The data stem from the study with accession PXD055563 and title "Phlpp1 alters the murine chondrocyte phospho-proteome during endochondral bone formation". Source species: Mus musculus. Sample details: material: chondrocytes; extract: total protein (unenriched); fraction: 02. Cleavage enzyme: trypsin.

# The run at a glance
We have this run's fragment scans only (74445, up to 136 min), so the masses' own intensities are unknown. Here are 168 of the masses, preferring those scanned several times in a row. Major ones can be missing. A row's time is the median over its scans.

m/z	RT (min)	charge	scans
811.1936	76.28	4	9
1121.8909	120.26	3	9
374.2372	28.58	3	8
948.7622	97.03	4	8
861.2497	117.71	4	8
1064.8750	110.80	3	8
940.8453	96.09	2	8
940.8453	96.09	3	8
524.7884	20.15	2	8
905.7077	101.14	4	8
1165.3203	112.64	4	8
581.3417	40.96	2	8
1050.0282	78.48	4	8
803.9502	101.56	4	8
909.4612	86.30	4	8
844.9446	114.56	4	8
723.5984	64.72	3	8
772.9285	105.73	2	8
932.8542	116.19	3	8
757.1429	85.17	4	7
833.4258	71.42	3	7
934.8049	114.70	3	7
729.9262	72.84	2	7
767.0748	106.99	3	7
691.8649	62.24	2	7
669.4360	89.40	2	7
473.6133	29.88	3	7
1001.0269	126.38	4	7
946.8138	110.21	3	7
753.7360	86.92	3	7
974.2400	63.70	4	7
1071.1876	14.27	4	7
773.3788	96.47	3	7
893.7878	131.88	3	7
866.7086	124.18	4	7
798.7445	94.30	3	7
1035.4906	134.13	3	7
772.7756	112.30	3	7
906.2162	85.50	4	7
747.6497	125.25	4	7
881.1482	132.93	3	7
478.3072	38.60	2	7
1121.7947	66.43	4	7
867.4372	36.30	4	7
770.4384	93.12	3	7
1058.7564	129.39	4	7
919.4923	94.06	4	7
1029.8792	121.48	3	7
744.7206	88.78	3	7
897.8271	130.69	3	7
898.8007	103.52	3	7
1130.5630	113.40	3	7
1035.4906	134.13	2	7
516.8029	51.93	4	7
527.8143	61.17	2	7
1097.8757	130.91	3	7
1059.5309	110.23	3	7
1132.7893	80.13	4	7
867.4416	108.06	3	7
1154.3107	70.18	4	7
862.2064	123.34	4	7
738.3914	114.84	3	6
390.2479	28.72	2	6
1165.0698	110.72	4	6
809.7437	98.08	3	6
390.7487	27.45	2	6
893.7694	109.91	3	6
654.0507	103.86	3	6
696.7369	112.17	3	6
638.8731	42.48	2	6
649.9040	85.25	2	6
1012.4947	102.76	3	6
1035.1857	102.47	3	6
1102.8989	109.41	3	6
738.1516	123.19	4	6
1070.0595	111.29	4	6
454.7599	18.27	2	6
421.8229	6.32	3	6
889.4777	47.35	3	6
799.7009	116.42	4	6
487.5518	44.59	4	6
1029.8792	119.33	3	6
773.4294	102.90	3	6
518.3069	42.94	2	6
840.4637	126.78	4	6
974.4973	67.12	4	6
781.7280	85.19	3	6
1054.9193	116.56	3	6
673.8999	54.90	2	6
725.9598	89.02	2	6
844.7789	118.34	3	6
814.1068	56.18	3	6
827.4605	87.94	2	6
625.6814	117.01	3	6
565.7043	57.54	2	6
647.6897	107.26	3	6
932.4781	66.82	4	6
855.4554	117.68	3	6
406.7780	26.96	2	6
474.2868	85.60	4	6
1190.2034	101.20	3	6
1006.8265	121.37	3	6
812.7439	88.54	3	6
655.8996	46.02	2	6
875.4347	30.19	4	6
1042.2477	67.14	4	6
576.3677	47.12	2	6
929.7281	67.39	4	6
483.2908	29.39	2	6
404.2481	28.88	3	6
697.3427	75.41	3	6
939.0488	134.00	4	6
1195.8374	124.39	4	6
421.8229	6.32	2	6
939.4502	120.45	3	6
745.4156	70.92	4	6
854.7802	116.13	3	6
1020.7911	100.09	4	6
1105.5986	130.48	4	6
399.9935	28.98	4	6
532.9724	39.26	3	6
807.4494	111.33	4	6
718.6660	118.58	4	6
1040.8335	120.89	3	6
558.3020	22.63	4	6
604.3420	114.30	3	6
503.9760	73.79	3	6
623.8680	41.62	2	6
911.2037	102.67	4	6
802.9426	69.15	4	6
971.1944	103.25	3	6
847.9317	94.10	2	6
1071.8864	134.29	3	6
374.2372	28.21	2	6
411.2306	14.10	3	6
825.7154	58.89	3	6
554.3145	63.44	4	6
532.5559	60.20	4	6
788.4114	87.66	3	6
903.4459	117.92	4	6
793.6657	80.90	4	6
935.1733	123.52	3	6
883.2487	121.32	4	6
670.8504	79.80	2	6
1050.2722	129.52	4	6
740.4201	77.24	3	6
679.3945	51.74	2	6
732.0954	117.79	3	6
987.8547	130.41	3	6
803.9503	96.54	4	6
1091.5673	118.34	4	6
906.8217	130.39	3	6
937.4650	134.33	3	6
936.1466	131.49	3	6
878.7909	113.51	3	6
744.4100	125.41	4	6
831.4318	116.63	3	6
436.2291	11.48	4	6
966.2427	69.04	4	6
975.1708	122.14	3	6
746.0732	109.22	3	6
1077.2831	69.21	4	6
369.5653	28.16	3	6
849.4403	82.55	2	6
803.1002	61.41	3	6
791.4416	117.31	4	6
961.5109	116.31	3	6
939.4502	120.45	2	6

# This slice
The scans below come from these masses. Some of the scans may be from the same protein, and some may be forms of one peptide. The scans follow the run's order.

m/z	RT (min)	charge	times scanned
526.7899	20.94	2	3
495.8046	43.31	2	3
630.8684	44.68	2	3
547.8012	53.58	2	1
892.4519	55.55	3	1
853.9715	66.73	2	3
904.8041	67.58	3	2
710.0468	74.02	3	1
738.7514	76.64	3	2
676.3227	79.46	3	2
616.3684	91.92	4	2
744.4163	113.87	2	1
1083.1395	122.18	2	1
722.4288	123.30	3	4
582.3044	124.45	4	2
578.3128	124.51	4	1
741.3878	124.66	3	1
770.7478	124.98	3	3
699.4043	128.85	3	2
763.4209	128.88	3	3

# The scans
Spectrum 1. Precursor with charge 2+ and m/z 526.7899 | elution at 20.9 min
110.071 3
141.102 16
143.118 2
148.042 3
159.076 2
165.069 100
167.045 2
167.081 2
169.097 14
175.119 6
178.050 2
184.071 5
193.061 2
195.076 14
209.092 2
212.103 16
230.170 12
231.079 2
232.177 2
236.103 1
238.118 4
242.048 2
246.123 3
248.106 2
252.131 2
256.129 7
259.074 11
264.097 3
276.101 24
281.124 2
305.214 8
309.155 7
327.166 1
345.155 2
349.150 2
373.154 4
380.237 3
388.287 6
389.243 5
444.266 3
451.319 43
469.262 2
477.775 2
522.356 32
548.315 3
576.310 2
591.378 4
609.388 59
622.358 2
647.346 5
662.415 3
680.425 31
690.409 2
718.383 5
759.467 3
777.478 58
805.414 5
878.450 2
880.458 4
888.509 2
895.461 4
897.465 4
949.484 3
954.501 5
Matched peaks:
141.102,int PA-28
159.076,int AS
169.097,int PA
212.103,b2-64
238.118,int PAS-18
248.106,a2
256.129,int PAS
259.074,b2-17
276.101,b2
305.214,cleaved tag
309.155,b3-64
327.166,int PASA
345.155,a3
373.154,b3
380.237,y5-18^2+
389.243,y5^2+
444.266,y6-18^2+
451.319,y1
522.356,y2
591.378,y3-18
609.388,y3
662.415,y4-18
680.425,y4
759.467,y5-18
777.478,y5
888.509,y6-17
Best candidate: M[+15.9949]QPASAK[+304.2071] (very strong)
Source protein: Prostaglandin E synthase 3 (Ptges3, Q9R0Q7)

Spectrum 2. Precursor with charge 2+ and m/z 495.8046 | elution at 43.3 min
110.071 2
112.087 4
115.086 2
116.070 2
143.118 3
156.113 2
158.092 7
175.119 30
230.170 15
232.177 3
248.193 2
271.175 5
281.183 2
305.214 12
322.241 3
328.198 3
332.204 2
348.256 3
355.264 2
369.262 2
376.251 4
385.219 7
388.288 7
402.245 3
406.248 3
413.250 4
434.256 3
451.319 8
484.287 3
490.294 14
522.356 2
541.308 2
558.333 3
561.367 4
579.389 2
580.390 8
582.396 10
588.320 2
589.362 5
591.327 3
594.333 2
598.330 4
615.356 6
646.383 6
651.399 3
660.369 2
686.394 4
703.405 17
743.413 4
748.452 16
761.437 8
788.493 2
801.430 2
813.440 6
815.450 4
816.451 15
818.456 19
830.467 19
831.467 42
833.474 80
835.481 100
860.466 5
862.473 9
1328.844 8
Matched peaks:
112.087,immonium R-17
158.092,y1-17
175.119,y1
271.175,y2-17
305.214,cleaved tag
328.198,y3-17
348.256,a1
376.251,b1
385.219,y4-17
402.245,y4
484.287,y5-17
490.294,b3
541.308,y6-17
558.333,y6
561.367,a4
589.362,b4
598.330,y7-17
615.356,y7
646.383,b5
703.405,b6
Best candidate: [+304.2071]-AGGVGGLR (very strong)
Source protein: Nucleoplasmin-3 (Npm3, Q9CPP0)

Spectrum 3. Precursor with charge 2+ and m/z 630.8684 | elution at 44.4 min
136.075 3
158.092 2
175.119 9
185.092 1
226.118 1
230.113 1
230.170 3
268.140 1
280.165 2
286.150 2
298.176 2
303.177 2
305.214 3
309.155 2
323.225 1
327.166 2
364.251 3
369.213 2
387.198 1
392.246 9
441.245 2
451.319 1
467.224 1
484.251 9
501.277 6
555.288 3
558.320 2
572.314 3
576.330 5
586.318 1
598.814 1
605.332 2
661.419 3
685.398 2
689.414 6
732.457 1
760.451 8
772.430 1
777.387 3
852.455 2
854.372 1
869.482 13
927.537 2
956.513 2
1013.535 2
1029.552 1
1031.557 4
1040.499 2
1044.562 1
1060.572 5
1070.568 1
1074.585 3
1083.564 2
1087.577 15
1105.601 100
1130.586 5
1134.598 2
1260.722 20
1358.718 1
Matched peaks:
158.092,y1-17
175.119,y1
280.165,int PSL-18
286.150,y2-17
298.176,int PSL
303.177,y2
305.214,cleaved tag
309.155,int PTQ-18
327.166,int PTQ
364.251,a1
369.213,int PSLA
387.198,y3-17
392.246,b1
484.251,y4-17
501.277,y4
555.288,y5-17
558.320,b3-18
572.314,y5
576.330,b3
661.419,a4
685.398,y6
689.414,b4
732.457,a5
760.451,b5
772.430,y7
852.455,y8-17
869.482,y8
1260.722,parent
Best candidate: [+304.2071]-SPSLAPTQR (strong)
Source protein: Tensin-2 (Tns2, Q8CGB6)

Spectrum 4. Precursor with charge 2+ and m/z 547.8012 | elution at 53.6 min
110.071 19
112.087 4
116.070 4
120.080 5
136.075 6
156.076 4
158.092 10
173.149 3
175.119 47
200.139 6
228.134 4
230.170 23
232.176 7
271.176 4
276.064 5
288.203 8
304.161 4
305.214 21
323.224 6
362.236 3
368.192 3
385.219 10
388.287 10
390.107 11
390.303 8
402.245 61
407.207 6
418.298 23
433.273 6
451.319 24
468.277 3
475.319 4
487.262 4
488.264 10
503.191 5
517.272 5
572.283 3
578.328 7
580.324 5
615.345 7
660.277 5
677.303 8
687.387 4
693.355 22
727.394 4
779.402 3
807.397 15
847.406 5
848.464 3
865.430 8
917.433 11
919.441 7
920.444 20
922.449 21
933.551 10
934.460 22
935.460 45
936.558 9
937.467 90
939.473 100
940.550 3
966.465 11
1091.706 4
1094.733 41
Matched peaks:
112.087,immonium R-17
158.092,y1-17
175.119,y1
228.134,int GGL
271.176,y2-17
288.203,y2
305.214,cleaved tag
385.219,y4-17
390.107,int C[+57.0215]DGG
390.303,a1
402.245,y4
418.298,b1
517.272,y5
578.328,b2
660.277,y6-17
677.303,y6
693.355,b3
779.402,a5
807.397,b5
Best candidate: [+304.2071]-IC[+57.0215]DGGLR (moderate); else [+304.2071]-IC[+57.0215]DGLGR (very weak)

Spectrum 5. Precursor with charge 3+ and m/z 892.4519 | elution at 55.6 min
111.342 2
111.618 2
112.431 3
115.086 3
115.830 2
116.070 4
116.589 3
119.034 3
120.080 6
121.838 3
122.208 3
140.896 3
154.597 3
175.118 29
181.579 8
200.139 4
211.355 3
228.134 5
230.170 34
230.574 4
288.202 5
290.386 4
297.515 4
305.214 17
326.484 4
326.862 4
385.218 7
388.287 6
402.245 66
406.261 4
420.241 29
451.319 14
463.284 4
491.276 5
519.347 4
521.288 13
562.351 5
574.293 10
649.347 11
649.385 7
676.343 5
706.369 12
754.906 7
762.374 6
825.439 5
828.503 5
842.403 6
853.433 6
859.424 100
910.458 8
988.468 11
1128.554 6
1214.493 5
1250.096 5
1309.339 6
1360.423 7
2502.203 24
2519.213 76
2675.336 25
Matched peaks:
120.080,immonium F
175.118,y1
200.139,int NI-28
228.134,int NI
288.202,y2
305.214,cleaved tag
385.218,y3-17
402.245,y3
420.241,b1
521.288,b2
562.351,int K[+304.2071]E
574.293,y5
649.347,b3
649.385,int ESK[+304.2071]
706.369,b4
762.374,y7
825.439,a5
842.403,y8-17
853.433,b5
859.424,y8
910.458,b6
988.468,y9
1128.554,y18^2+
2675.336,parent
Best candidate: [+304.2071]-DTQGFGEESK[+304.2071]EPSTGDNIR (very strong)
Source protein: Small integral membrane protein 7 (Smim7, Q5RKS2)

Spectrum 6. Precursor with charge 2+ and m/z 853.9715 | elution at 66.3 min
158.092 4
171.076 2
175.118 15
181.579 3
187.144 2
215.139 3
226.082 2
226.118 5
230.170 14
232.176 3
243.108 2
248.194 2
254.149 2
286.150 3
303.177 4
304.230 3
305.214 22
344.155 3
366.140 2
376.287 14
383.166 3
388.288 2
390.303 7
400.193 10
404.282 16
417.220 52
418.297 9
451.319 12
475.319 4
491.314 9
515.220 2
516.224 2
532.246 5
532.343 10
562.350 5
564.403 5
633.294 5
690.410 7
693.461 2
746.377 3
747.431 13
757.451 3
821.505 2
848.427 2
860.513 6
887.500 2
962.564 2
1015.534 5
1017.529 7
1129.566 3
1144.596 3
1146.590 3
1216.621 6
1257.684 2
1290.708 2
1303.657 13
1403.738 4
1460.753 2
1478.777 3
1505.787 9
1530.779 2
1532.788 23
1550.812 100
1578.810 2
Matched peaks:
158.092,y1-17
175.118,y1
187.144,int IT-28
215.139,int IT
243.108,int NQ
286.150,y2-17
303.177,y2
305.214,cleaved tag
344.155,int SAQG
376.287,a1
400.193,y3-17
404.282,b1
417.220,y3
491.314,b2
515.220,y4-17
532.246,y4
562.350,b3
633.294,y5
690.410,b4
746.377,y6
747.431,b5
860.513,b6
1017.529,y9
1216.621,y11
1290.708,b10
1303.657,y12
Best candidate: [+304.2071]-VSAQGITLTDNQR (very strong)
Source protein: Tensin-2 (Tns2, Q8CGB6) (or a close relative)

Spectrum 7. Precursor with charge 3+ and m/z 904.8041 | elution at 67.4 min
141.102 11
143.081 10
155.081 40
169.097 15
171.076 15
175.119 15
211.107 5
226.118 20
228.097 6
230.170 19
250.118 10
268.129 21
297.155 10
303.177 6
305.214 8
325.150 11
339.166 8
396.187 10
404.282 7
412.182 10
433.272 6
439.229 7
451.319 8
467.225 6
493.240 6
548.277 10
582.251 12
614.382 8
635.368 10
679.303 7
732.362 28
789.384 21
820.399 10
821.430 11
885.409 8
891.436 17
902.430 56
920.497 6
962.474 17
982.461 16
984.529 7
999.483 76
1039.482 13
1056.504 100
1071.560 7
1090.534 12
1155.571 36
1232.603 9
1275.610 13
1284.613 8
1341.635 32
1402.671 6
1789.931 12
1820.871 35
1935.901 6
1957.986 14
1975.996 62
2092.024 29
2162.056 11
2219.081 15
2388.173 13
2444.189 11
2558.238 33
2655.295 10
Matched peaks:
305.214,cleaved tag
433.272,b1
451.319,y1
614.382,y2
820.399,b4
891.436,b5
962.474,b6
984.529,y6
1071.560,y7
1090.534,b7
1275.610,b9
Best candidate: [+304.2071]-QEEEAAQQGPAVVSPASDYK[+304.2071] (strong)
Source protein: Sperm-associated antigen 7 (Spag7, Q7TNE3)

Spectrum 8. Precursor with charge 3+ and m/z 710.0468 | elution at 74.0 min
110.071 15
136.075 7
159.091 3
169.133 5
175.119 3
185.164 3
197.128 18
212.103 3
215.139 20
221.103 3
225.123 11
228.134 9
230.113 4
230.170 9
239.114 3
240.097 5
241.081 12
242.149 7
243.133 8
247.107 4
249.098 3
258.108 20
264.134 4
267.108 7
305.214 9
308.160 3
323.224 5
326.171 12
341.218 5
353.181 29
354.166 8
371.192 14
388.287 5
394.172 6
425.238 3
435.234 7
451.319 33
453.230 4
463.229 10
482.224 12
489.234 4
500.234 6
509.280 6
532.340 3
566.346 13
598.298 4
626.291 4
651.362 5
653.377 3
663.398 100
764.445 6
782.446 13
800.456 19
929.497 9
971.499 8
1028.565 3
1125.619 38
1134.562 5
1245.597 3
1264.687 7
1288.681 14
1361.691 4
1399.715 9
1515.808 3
Matched peaks:
110.071,immonium H
136.075,immonium Y
169.133,int PV-28
197.128,int PV
215.139,a2
225.123,b2-18
228.134,int VQ
230.113,int QE-28
239.114,int EH-28
240.097,int QE-18
242.149,int LQ
243.133,b2
249.098,int EH-18
258.108,int QE
267.108,int EH
305.214,cleaved tag
308.160,int PVE-18
326.171,int PVE
341.218,int LVQ
353.181,b3-18
354.166,b3-17
371.192,b3
451.319,y1
463.229,int PVEH
482.224,b4-18
489.234,int YPVE
500.234,b4
566.346,y2
663.398,y3
782.446,y4-18
800.456,y4
929.497,y5
1028.565,y6
1125.619,y7
1288.681,y8
1399.715,y9-17
1515.808,y10
Best candidate: ELQELVQYPVEHPDK[+304.2071] (very strong)
Source protein: Transitional endoplasmic reticulum ATPase (Vcp, Q01853)

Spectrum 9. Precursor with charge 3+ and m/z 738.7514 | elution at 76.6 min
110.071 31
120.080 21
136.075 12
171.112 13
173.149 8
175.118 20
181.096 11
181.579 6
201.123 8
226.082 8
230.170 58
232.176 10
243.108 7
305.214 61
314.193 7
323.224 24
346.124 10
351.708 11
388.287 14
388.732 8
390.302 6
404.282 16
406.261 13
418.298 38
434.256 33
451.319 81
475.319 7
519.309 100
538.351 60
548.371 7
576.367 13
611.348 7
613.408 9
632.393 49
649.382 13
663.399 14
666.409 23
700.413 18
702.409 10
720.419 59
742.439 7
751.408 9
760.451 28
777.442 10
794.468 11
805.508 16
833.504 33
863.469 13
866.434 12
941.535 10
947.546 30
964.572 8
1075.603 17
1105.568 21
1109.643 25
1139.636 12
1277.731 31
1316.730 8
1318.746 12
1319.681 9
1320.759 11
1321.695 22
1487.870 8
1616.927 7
Matched peaks:
120.080,immonium F
305.214,cleaved tag
388.732,y4-18^2+
390.302,a1
418.298,b1
451.319,y1
475.319,b2
538.351,y2
548.371,a3
576.367,b3
649.382,y3-17
663.399,b4
666.409,y3
702.409,b5-18
720.419,b5
777.442,y4-17
794.468,y4
805.508,a6
833.504,b6
941.535,y5
947.546,b7
1075.603,b8
1139.636,y7
Best candidate: [+304.2071]-LGTSGLNQPTFQQSK[+304.2071] (very strong)
Source protein: CCR4-NOT transcription complex subunit 1 (Cnot1, Q6ZQ08)

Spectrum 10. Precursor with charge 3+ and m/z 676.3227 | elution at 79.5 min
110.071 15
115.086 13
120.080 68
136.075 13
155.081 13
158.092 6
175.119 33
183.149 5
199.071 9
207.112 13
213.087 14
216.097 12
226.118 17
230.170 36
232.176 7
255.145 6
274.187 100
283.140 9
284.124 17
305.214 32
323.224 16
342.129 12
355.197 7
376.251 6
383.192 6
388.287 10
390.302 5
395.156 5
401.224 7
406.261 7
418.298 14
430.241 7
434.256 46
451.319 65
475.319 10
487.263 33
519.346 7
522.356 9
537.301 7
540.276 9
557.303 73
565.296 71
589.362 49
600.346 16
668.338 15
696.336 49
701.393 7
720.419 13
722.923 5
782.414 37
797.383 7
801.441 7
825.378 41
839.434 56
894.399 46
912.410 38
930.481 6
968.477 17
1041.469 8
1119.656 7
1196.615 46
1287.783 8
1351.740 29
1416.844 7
Matched peaks:
120.080,immonium F
155.081,int GP
158.092,y1-17
175.119,y1
226.118,int PQ
274.187,y2
283.140,int GPQ
284.124,int EGP
305.214,cleaved tag
383.192,int PADV
406.261,a1
434.256,b1
537.301,a2
540.276,y5-17
557.303,y5
565.296,b2
668.338,a3
696.336,b3
782.414,y7
797.383,a4
825.378,b4
839.434,y8
894.399,b5-18
912.410,b5
968.477,y9
1041.469,b6-18
Best candidate: [+304.2071]-EMMESFEGPQPADVR (very strong)
Source protein: RNA-binding protein 5 (Rbm5, Q91YE7)

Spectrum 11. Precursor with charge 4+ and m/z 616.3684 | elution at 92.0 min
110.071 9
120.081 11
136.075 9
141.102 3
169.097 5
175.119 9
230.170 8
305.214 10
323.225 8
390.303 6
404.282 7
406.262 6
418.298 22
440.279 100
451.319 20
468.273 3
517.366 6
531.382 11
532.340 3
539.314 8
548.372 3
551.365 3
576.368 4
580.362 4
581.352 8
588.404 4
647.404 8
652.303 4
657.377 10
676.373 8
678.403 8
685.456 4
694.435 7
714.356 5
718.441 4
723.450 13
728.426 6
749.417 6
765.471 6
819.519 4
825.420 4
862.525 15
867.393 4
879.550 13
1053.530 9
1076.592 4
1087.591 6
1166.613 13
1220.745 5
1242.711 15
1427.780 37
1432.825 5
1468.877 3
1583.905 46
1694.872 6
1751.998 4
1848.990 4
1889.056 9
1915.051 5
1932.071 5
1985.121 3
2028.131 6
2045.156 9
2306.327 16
Matched peaks:
141.102,int PA-28
169.097,int PA
175.119,y1
305.214,cleaved tag
390.303,a1
418.298,b1
440.279,y8^2+
531.382,b2
551.365,int PAILR
581.352,y5-17
588.404,b3
678.403,b10^2+
694.435,y6-17
765.471,y7-17
862.525,y8-17
879.550,y8
1220.745,y11
1242.711,b9
1432.825,y13
1468.877,b11
1583.905,b12
1751.998,b14
1915.051,y18-17
1932.071,y18
2028.131,y19-17
2045.156,y19
Best candidate: [+304.2071]-IIGATNRPDIIDPAILRPGR (very strong)
Source protein: Transitional endoplasmic reticulum ATPase (Vcp, Q01853)

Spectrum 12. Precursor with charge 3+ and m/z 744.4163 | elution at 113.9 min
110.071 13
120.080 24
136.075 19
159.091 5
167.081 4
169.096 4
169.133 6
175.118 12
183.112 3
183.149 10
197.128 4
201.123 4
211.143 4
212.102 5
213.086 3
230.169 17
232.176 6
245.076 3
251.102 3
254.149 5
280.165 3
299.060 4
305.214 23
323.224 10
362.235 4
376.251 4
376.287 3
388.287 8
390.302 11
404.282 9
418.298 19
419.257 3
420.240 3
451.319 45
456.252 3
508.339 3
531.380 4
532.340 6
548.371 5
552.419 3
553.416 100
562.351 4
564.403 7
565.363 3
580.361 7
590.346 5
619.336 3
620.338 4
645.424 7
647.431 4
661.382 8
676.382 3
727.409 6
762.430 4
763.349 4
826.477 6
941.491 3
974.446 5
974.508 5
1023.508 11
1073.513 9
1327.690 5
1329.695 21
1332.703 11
Matched peaks: none
Best candidate: none found

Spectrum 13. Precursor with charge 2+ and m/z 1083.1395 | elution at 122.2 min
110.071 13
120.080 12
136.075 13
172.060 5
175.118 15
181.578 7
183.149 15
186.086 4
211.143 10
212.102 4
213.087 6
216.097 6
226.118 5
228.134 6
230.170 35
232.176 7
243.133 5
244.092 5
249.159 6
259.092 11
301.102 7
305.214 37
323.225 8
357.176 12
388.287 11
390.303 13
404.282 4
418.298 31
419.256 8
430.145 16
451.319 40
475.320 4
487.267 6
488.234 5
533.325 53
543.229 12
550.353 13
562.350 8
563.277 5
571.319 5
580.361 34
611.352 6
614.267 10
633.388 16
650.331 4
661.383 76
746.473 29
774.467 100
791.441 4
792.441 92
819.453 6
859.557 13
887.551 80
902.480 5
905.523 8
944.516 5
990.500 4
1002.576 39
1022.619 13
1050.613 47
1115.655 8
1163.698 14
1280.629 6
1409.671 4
Matched peaks:
136.075,immonium Y
183.149,int IP-28
211.143,int IP
213.087,int PD
216.097,int DQ-28
244.092,int DQ
305.214,cleaved tag
357.176,int DQL
390.303,a1
418.298,b1
451.319,y1
533.325,b2
562.350,y2-18
580.361,y2
633.388,a3
661.383,b3
746.473,a4
774.467,b4
792.441,y4
859.557,a5
887.551,b5
905.523,y5
1002.576,y6
1022.619,a6
1050.613,b6
1115.655,y7
1163.698,b7
Best candidate: [+304.2071]-LDQLIYIPLPDEK[+304.2071] (very strong)
Source protein: Transitional endoplasmic reticulum ATPase (Vcp, Q01853)

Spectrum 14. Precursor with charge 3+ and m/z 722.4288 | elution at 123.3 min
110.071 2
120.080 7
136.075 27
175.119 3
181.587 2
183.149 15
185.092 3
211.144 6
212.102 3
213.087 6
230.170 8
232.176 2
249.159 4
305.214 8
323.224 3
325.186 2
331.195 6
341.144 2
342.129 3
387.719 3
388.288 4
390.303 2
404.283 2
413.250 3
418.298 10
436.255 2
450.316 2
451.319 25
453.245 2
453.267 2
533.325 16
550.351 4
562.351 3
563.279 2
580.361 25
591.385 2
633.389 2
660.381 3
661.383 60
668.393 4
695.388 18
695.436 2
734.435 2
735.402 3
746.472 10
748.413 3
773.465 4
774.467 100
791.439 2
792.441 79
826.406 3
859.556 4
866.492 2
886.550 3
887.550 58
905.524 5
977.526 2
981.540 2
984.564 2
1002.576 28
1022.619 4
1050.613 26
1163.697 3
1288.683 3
Same neutral mass as scan 13, at another charge. Shared peaks include scan 13's b5, b6, b7, y1, y2, y4, y5 and y6.
Matched peaks:
136.075,immonium Y
183.149,int IP-28
185.092,int PD-28
211.144,int IP
213.087,int PD
305.214,cleaved tag
342.129,int PDE
387.719,y4-18^2+
390.303,a1
418.298,b1
451.319,y1
453.267,y5^2+
533.325,b2
562.351,y2-18
580.361,y2
633.389,a3
661.383,b3
695.388,y3
746.472,a4
774.467,b4
792.441,y4
859.556,a5
887.550,b5
905.524,y5
984.564,y6-18
1002.576,y6
1022.619,a6
1050.613,b6
1163.697,b7
Best candidate: [+304.2071]-LDQLIYIPLPDEK[+304.2071] (very strong)
Source protein: Transitional endoplasmic reticulum ATPase (Vcp, Q01853)

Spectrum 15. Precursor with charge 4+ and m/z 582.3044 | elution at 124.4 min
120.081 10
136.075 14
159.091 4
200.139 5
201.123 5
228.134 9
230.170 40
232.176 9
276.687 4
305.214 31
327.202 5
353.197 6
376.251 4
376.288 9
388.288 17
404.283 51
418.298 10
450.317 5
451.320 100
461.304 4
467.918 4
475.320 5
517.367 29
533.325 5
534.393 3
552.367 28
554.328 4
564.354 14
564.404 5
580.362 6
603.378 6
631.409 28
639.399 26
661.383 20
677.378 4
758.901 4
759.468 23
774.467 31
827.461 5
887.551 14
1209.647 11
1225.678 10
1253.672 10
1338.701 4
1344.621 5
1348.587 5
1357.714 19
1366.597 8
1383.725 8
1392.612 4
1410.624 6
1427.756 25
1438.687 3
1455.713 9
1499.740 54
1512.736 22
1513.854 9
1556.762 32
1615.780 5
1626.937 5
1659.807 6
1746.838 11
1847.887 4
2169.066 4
Matched peaks:
200.139,int IN-28
228.134,int IN
276.687,y2^2+
305.214,cleaved tag
376.288,a1
404.283,b1
451.320,y1
517.367,b2
552.367,y2
631.409,b3
639.399,y3
759.468,b4
827.461,y5
1225.678,a8
1253.672,b8
1499.740,b10
1556.762,b11
Best candidate: [+304.2071]-VINQILTEMDGMSTK[+304.2071] and a calcium ion in place of two protons (+37.947 Da), position not fixed by the fragments (strong)
Source protein: Transitional endoplasmic reticulum ATPase (Vcp, Q01853)

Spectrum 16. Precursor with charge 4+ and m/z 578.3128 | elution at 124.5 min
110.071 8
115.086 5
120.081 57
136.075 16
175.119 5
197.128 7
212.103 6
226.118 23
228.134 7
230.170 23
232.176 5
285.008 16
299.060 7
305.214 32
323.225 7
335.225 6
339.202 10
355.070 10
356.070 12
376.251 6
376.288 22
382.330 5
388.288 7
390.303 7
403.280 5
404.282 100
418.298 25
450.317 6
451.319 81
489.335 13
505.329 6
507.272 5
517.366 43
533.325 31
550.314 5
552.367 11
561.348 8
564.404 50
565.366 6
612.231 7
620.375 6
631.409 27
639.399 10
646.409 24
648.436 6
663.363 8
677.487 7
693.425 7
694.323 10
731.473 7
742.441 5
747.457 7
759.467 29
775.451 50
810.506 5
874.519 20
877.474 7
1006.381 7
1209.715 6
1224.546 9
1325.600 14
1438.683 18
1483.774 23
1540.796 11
Relative to scan 15, this peptide measures about 15.97 Da lighter. Shared peaks include scan 15's b1, b2, b3, b4, y1, y2 and y3. Shifted by that mass: that scan's b10 to 1483.774, b11 to 1540.796.
Matched peaks:
305.214,cleaved tag
376.288,a1
404.282,b1
451.319,y1
517.366,b2
552.367,y2
631.409,b3
639.399,y3
731.473,a4
742.441,b4-17
759.467,b4
1224.546,y8
1325.600,y9
1438.683,y10
1483.774,b10
1540.796,b11
Best candidate: [+304.2071]-VINQILTEMDGMSTK[+304.2071] with a sodium ion in place of a proton (+21.982 Da); the site is not settled (strong)
Source protein: Transitional endoplasmic reticulum ATPase (Vcp, Q01853)

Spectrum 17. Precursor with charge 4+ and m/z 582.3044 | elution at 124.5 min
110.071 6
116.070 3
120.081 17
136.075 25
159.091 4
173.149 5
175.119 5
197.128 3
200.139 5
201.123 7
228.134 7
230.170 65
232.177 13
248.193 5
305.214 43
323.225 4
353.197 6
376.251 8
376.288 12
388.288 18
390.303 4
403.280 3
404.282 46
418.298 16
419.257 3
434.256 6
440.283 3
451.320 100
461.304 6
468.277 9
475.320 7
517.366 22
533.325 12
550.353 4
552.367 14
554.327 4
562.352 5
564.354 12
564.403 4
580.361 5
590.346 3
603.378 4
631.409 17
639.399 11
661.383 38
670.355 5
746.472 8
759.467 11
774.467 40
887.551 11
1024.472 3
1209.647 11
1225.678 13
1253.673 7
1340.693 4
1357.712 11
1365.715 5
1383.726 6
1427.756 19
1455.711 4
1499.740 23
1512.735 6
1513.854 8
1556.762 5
The same precursor as scan 15 and at about the same time. Shared peaks include scan 15's b3, b4, b8, b10, b11, y1, y2 and y3.
Matched peaks:
305.214,cleaved tag
376.288,a1
404.282,b1
451.320,y1
517.366,b2
552.367,y2
631.409,b3
639.399,y3
759.467,b4
1225.678,a8
1253.673,b8
1499.740,b10
1556.762,b11
Best candidate: [+304.2071]-VINQILTEMDGMSTK[+304.2071], carrying a calcium ion in place of two protons (+37.947 Da) at an undetermined site (strong)
Source protein: Transitional endoplasmic reticulum ATPase (Vcp, Q01853)

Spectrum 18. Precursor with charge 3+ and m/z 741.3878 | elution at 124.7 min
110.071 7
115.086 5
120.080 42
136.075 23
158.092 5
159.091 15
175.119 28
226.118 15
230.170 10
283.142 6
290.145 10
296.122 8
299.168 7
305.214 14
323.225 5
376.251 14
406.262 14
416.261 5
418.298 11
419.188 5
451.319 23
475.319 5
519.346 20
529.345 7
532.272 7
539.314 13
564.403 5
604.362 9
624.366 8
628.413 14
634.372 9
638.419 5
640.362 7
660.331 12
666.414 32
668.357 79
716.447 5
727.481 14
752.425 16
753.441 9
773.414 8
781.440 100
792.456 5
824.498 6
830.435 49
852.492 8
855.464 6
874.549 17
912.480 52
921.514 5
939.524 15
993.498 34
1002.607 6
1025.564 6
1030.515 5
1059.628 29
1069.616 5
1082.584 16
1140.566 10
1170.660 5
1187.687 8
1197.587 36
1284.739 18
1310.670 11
Matched peaks:
120.080,immonium F
136.075,immonium Y
158.092,y1-17
175.119,y1
290.145,y2
305.214,cleaved tag
376.251,b1
419.188,y3
532.272,y4
539.314,b2
640.362,a3
660.331,y5
668.357,b3
753.441,a4
773.414,y6
781.440,b4
830.435,y7
912.480,b5
993.498,y8
1025.564,b6
1082.584,b7
1140.566,y9
1197.587,y10
1310.670,y11
Best candidate: [+304.2071]-AYELMLGFYGIQLEDR (very strong)
Source protein: Opioid growth factor receptor (Ogfr, Q99PG2)

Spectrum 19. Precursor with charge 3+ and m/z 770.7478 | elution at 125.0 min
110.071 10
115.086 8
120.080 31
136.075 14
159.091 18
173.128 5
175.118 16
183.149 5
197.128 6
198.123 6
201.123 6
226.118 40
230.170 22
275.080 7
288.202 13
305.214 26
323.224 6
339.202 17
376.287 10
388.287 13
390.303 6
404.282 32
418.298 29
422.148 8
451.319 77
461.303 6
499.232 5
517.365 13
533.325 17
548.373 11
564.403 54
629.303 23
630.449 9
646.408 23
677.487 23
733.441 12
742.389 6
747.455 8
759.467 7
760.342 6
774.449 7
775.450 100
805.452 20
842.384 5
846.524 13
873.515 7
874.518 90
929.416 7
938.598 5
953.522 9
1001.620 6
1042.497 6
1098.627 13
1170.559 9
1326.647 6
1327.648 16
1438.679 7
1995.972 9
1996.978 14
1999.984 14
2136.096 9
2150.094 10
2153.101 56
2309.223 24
Matched peaks:
305.214,cleaved tag
376.287,a1
404.282,b1
451.319,y1
517.365,b2
759.467,b4
1438.679,y10
Best candidate: [+304.2071]-VINQILTEMDGMSTK[+304.2071] with a sodium ion in place of a proton (+21.982 Da); the site is not settled (weak)
Source protein: Transitional endoplasmic reticulum ATPase (Vcp, Q01853), if the peptide is right

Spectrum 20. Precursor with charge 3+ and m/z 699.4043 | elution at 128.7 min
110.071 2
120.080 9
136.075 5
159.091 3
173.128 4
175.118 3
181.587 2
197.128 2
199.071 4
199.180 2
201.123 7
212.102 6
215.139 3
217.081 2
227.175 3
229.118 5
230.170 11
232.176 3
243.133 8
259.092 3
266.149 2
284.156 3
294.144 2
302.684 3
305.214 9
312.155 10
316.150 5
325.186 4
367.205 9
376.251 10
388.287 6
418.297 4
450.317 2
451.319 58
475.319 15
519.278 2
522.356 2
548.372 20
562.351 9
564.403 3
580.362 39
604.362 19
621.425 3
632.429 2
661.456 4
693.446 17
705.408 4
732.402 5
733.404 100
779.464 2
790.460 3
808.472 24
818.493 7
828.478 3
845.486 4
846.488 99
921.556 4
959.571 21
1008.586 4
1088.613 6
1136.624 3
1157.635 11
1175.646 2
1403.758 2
Matched peaks:
173.128,int SL-28
199.071,int ES-18
199.180,int LL-28
201.123,int SL
215.139,int EL-28
217.081,int ES
227.175,int LL
229.118,int VE
243.133,int EL
259.092,int EE
305.214,cleaved tag
316.150,int SLD
376.251,b1
451.319,y1
475.319,b2
562.351,y2-18
580.362,y2
604.362,b3
693.446,y3
705.408,a4
733.404,b4
790.460,y4-18
808.472,y4
818.493,a5
828.478,b5-18
846.488,b5
921.556,y5
959.571,b6
1008.586,y6
1088.613,b7
1157.635,b8-18
1175.646,b8
1403.758,b10
Best candidate: [+304.2071]-AVEELLESLDLEK[+304.2071] (very strong)
Source protein: Unconventional myosin-XVIIIa (Myo18a, Q9JMH9)

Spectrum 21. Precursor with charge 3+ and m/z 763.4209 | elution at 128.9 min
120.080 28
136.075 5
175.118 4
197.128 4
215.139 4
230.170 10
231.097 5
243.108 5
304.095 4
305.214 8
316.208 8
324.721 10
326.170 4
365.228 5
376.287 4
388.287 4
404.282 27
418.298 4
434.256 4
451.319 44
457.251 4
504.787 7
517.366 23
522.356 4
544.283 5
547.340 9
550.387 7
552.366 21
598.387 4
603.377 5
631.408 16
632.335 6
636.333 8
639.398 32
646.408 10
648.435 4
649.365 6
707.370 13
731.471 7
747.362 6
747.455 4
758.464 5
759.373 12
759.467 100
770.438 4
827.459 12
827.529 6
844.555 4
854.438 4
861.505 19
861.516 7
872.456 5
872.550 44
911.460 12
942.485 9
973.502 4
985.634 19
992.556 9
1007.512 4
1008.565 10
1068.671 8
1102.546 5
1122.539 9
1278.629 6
Against scan 16, this peptide measures about 21.98 Da lighter. Recurring here: scan 16's b1, b2, b3, b4, y1, y2 and y3.
Matched peaks:
197.128,int LT-18
215.139,int LT
231.097,int TE
243.108,int NQ
304.095,int MDG
305.214,cleaved tag
376.287,a1
404.282,b1
451.319,y1
517.366,b2
552.366,y2
631.408,b3
639.398,y3
731.471,a4
759.467,b4
770.438,y4
827.459,y5
844.555,a5
872.550,b5
942.485,y6
985.634,b6
1068.671,b7-18
Best candidate: [+304.2071]-VINQILTEMDGMSTK[+304.2071] (very strong)
Source protein: Transitional endoplasmic reticulum ATPase (Vcp, Q01853)

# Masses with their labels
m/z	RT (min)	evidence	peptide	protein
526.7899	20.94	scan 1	M[+15.9949]QPASAK[+304.2071]	Ptges3
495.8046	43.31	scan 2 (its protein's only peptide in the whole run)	[+304.2071]-AGGVGGLR	Npm3 (rests on one peptide)
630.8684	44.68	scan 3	[+304.2071]-SPSLAPTQR	Tns2
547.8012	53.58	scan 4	[+304.2071]-IC[+57.0215]DGGLR (uncertain)	-
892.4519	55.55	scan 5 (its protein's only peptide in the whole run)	[+304.2071]-DTQGFGEESK[+304.2071]EPSTGDNIR	Smim7 (rests on one peptide)
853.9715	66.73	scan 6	[+304.2071]-VSAQGITLTDNQR	Tns2 (or a close relative)
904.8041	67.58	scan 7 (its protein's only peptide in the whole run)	[+304.2071]-QEEEAAQQGPAVVSPASDYK[+304.2071]	Spag7 (rests on one peptide)
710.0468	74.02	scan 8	ELQELVQYPVEHPDK[+304.2071]	Vcp
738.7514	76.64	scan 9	[+304.2071]-LGTSGLNQPTFQQSK[+304.2071]	Cnot1
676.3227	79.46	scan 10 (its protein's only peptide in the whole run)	[+304.2071]-EMMESFEGPQPADVR	Rbm5 (rests on one peptide)
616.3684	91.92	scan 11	[+304.2071]-IIGATNRPDIIDPAILRPGR	Vcp
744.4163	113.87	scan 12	unlabelled	-
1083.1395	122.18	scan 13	[+304.2071]-LDQLIYIPLPDEK[+304.2071]	Vcp
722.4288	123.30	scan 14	[+304.2071]-LDQLIYIPLPDEK[+304.2071]	Vcp
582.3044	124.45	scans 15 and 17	[+304.2071]-VINQILTEMDGMSTK[+304.2071], carrying a calcium ion in place of two protons (+37.947 Da) at an undetermined site	Vcp
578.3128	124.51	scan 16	[+304.2071]-VINQILTEMDGMSTK[+304.2071] plus a sodium ion in place of a proton (+21.982 Da), site not determined	Vcp
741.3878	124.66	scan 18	[+304.2071]-AYELMLGFYGIQLEDR	Ogfr
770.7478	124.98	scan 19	[+304.2071]-VINQILTEMDGMSTK[+304.2071] with a sodium ion in place of a proton (+21.982 Da) (unlocalised) (only a guess)	Vcp, if the peptide is right
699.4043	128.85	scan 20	[+304.2071]-AVEELLESLDLEK[+304.2071]	Myo18a
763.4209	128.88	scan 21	[+304.2071]-VINQILTEMDGMSTK[+304.2071]	Vcp

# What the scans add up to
- Scans 3 and 6: 2 peptides of Tensin-2 (Tns2, Q8CGB6). These scans cover residues 931-939 and 1309-1321 of its 1400 residues. 1 of the peptides could also come from a close relative.
- Scans 8, 11, 13, 14, 15, 16, 17 and 21: 4 peptides of Transitional endoplasmic reticulum ATPase (Vcp, Q01853). These scans cover residues 488-502, 600-614 and 619-651 of its 806 residues. Scan 19 may belong here too.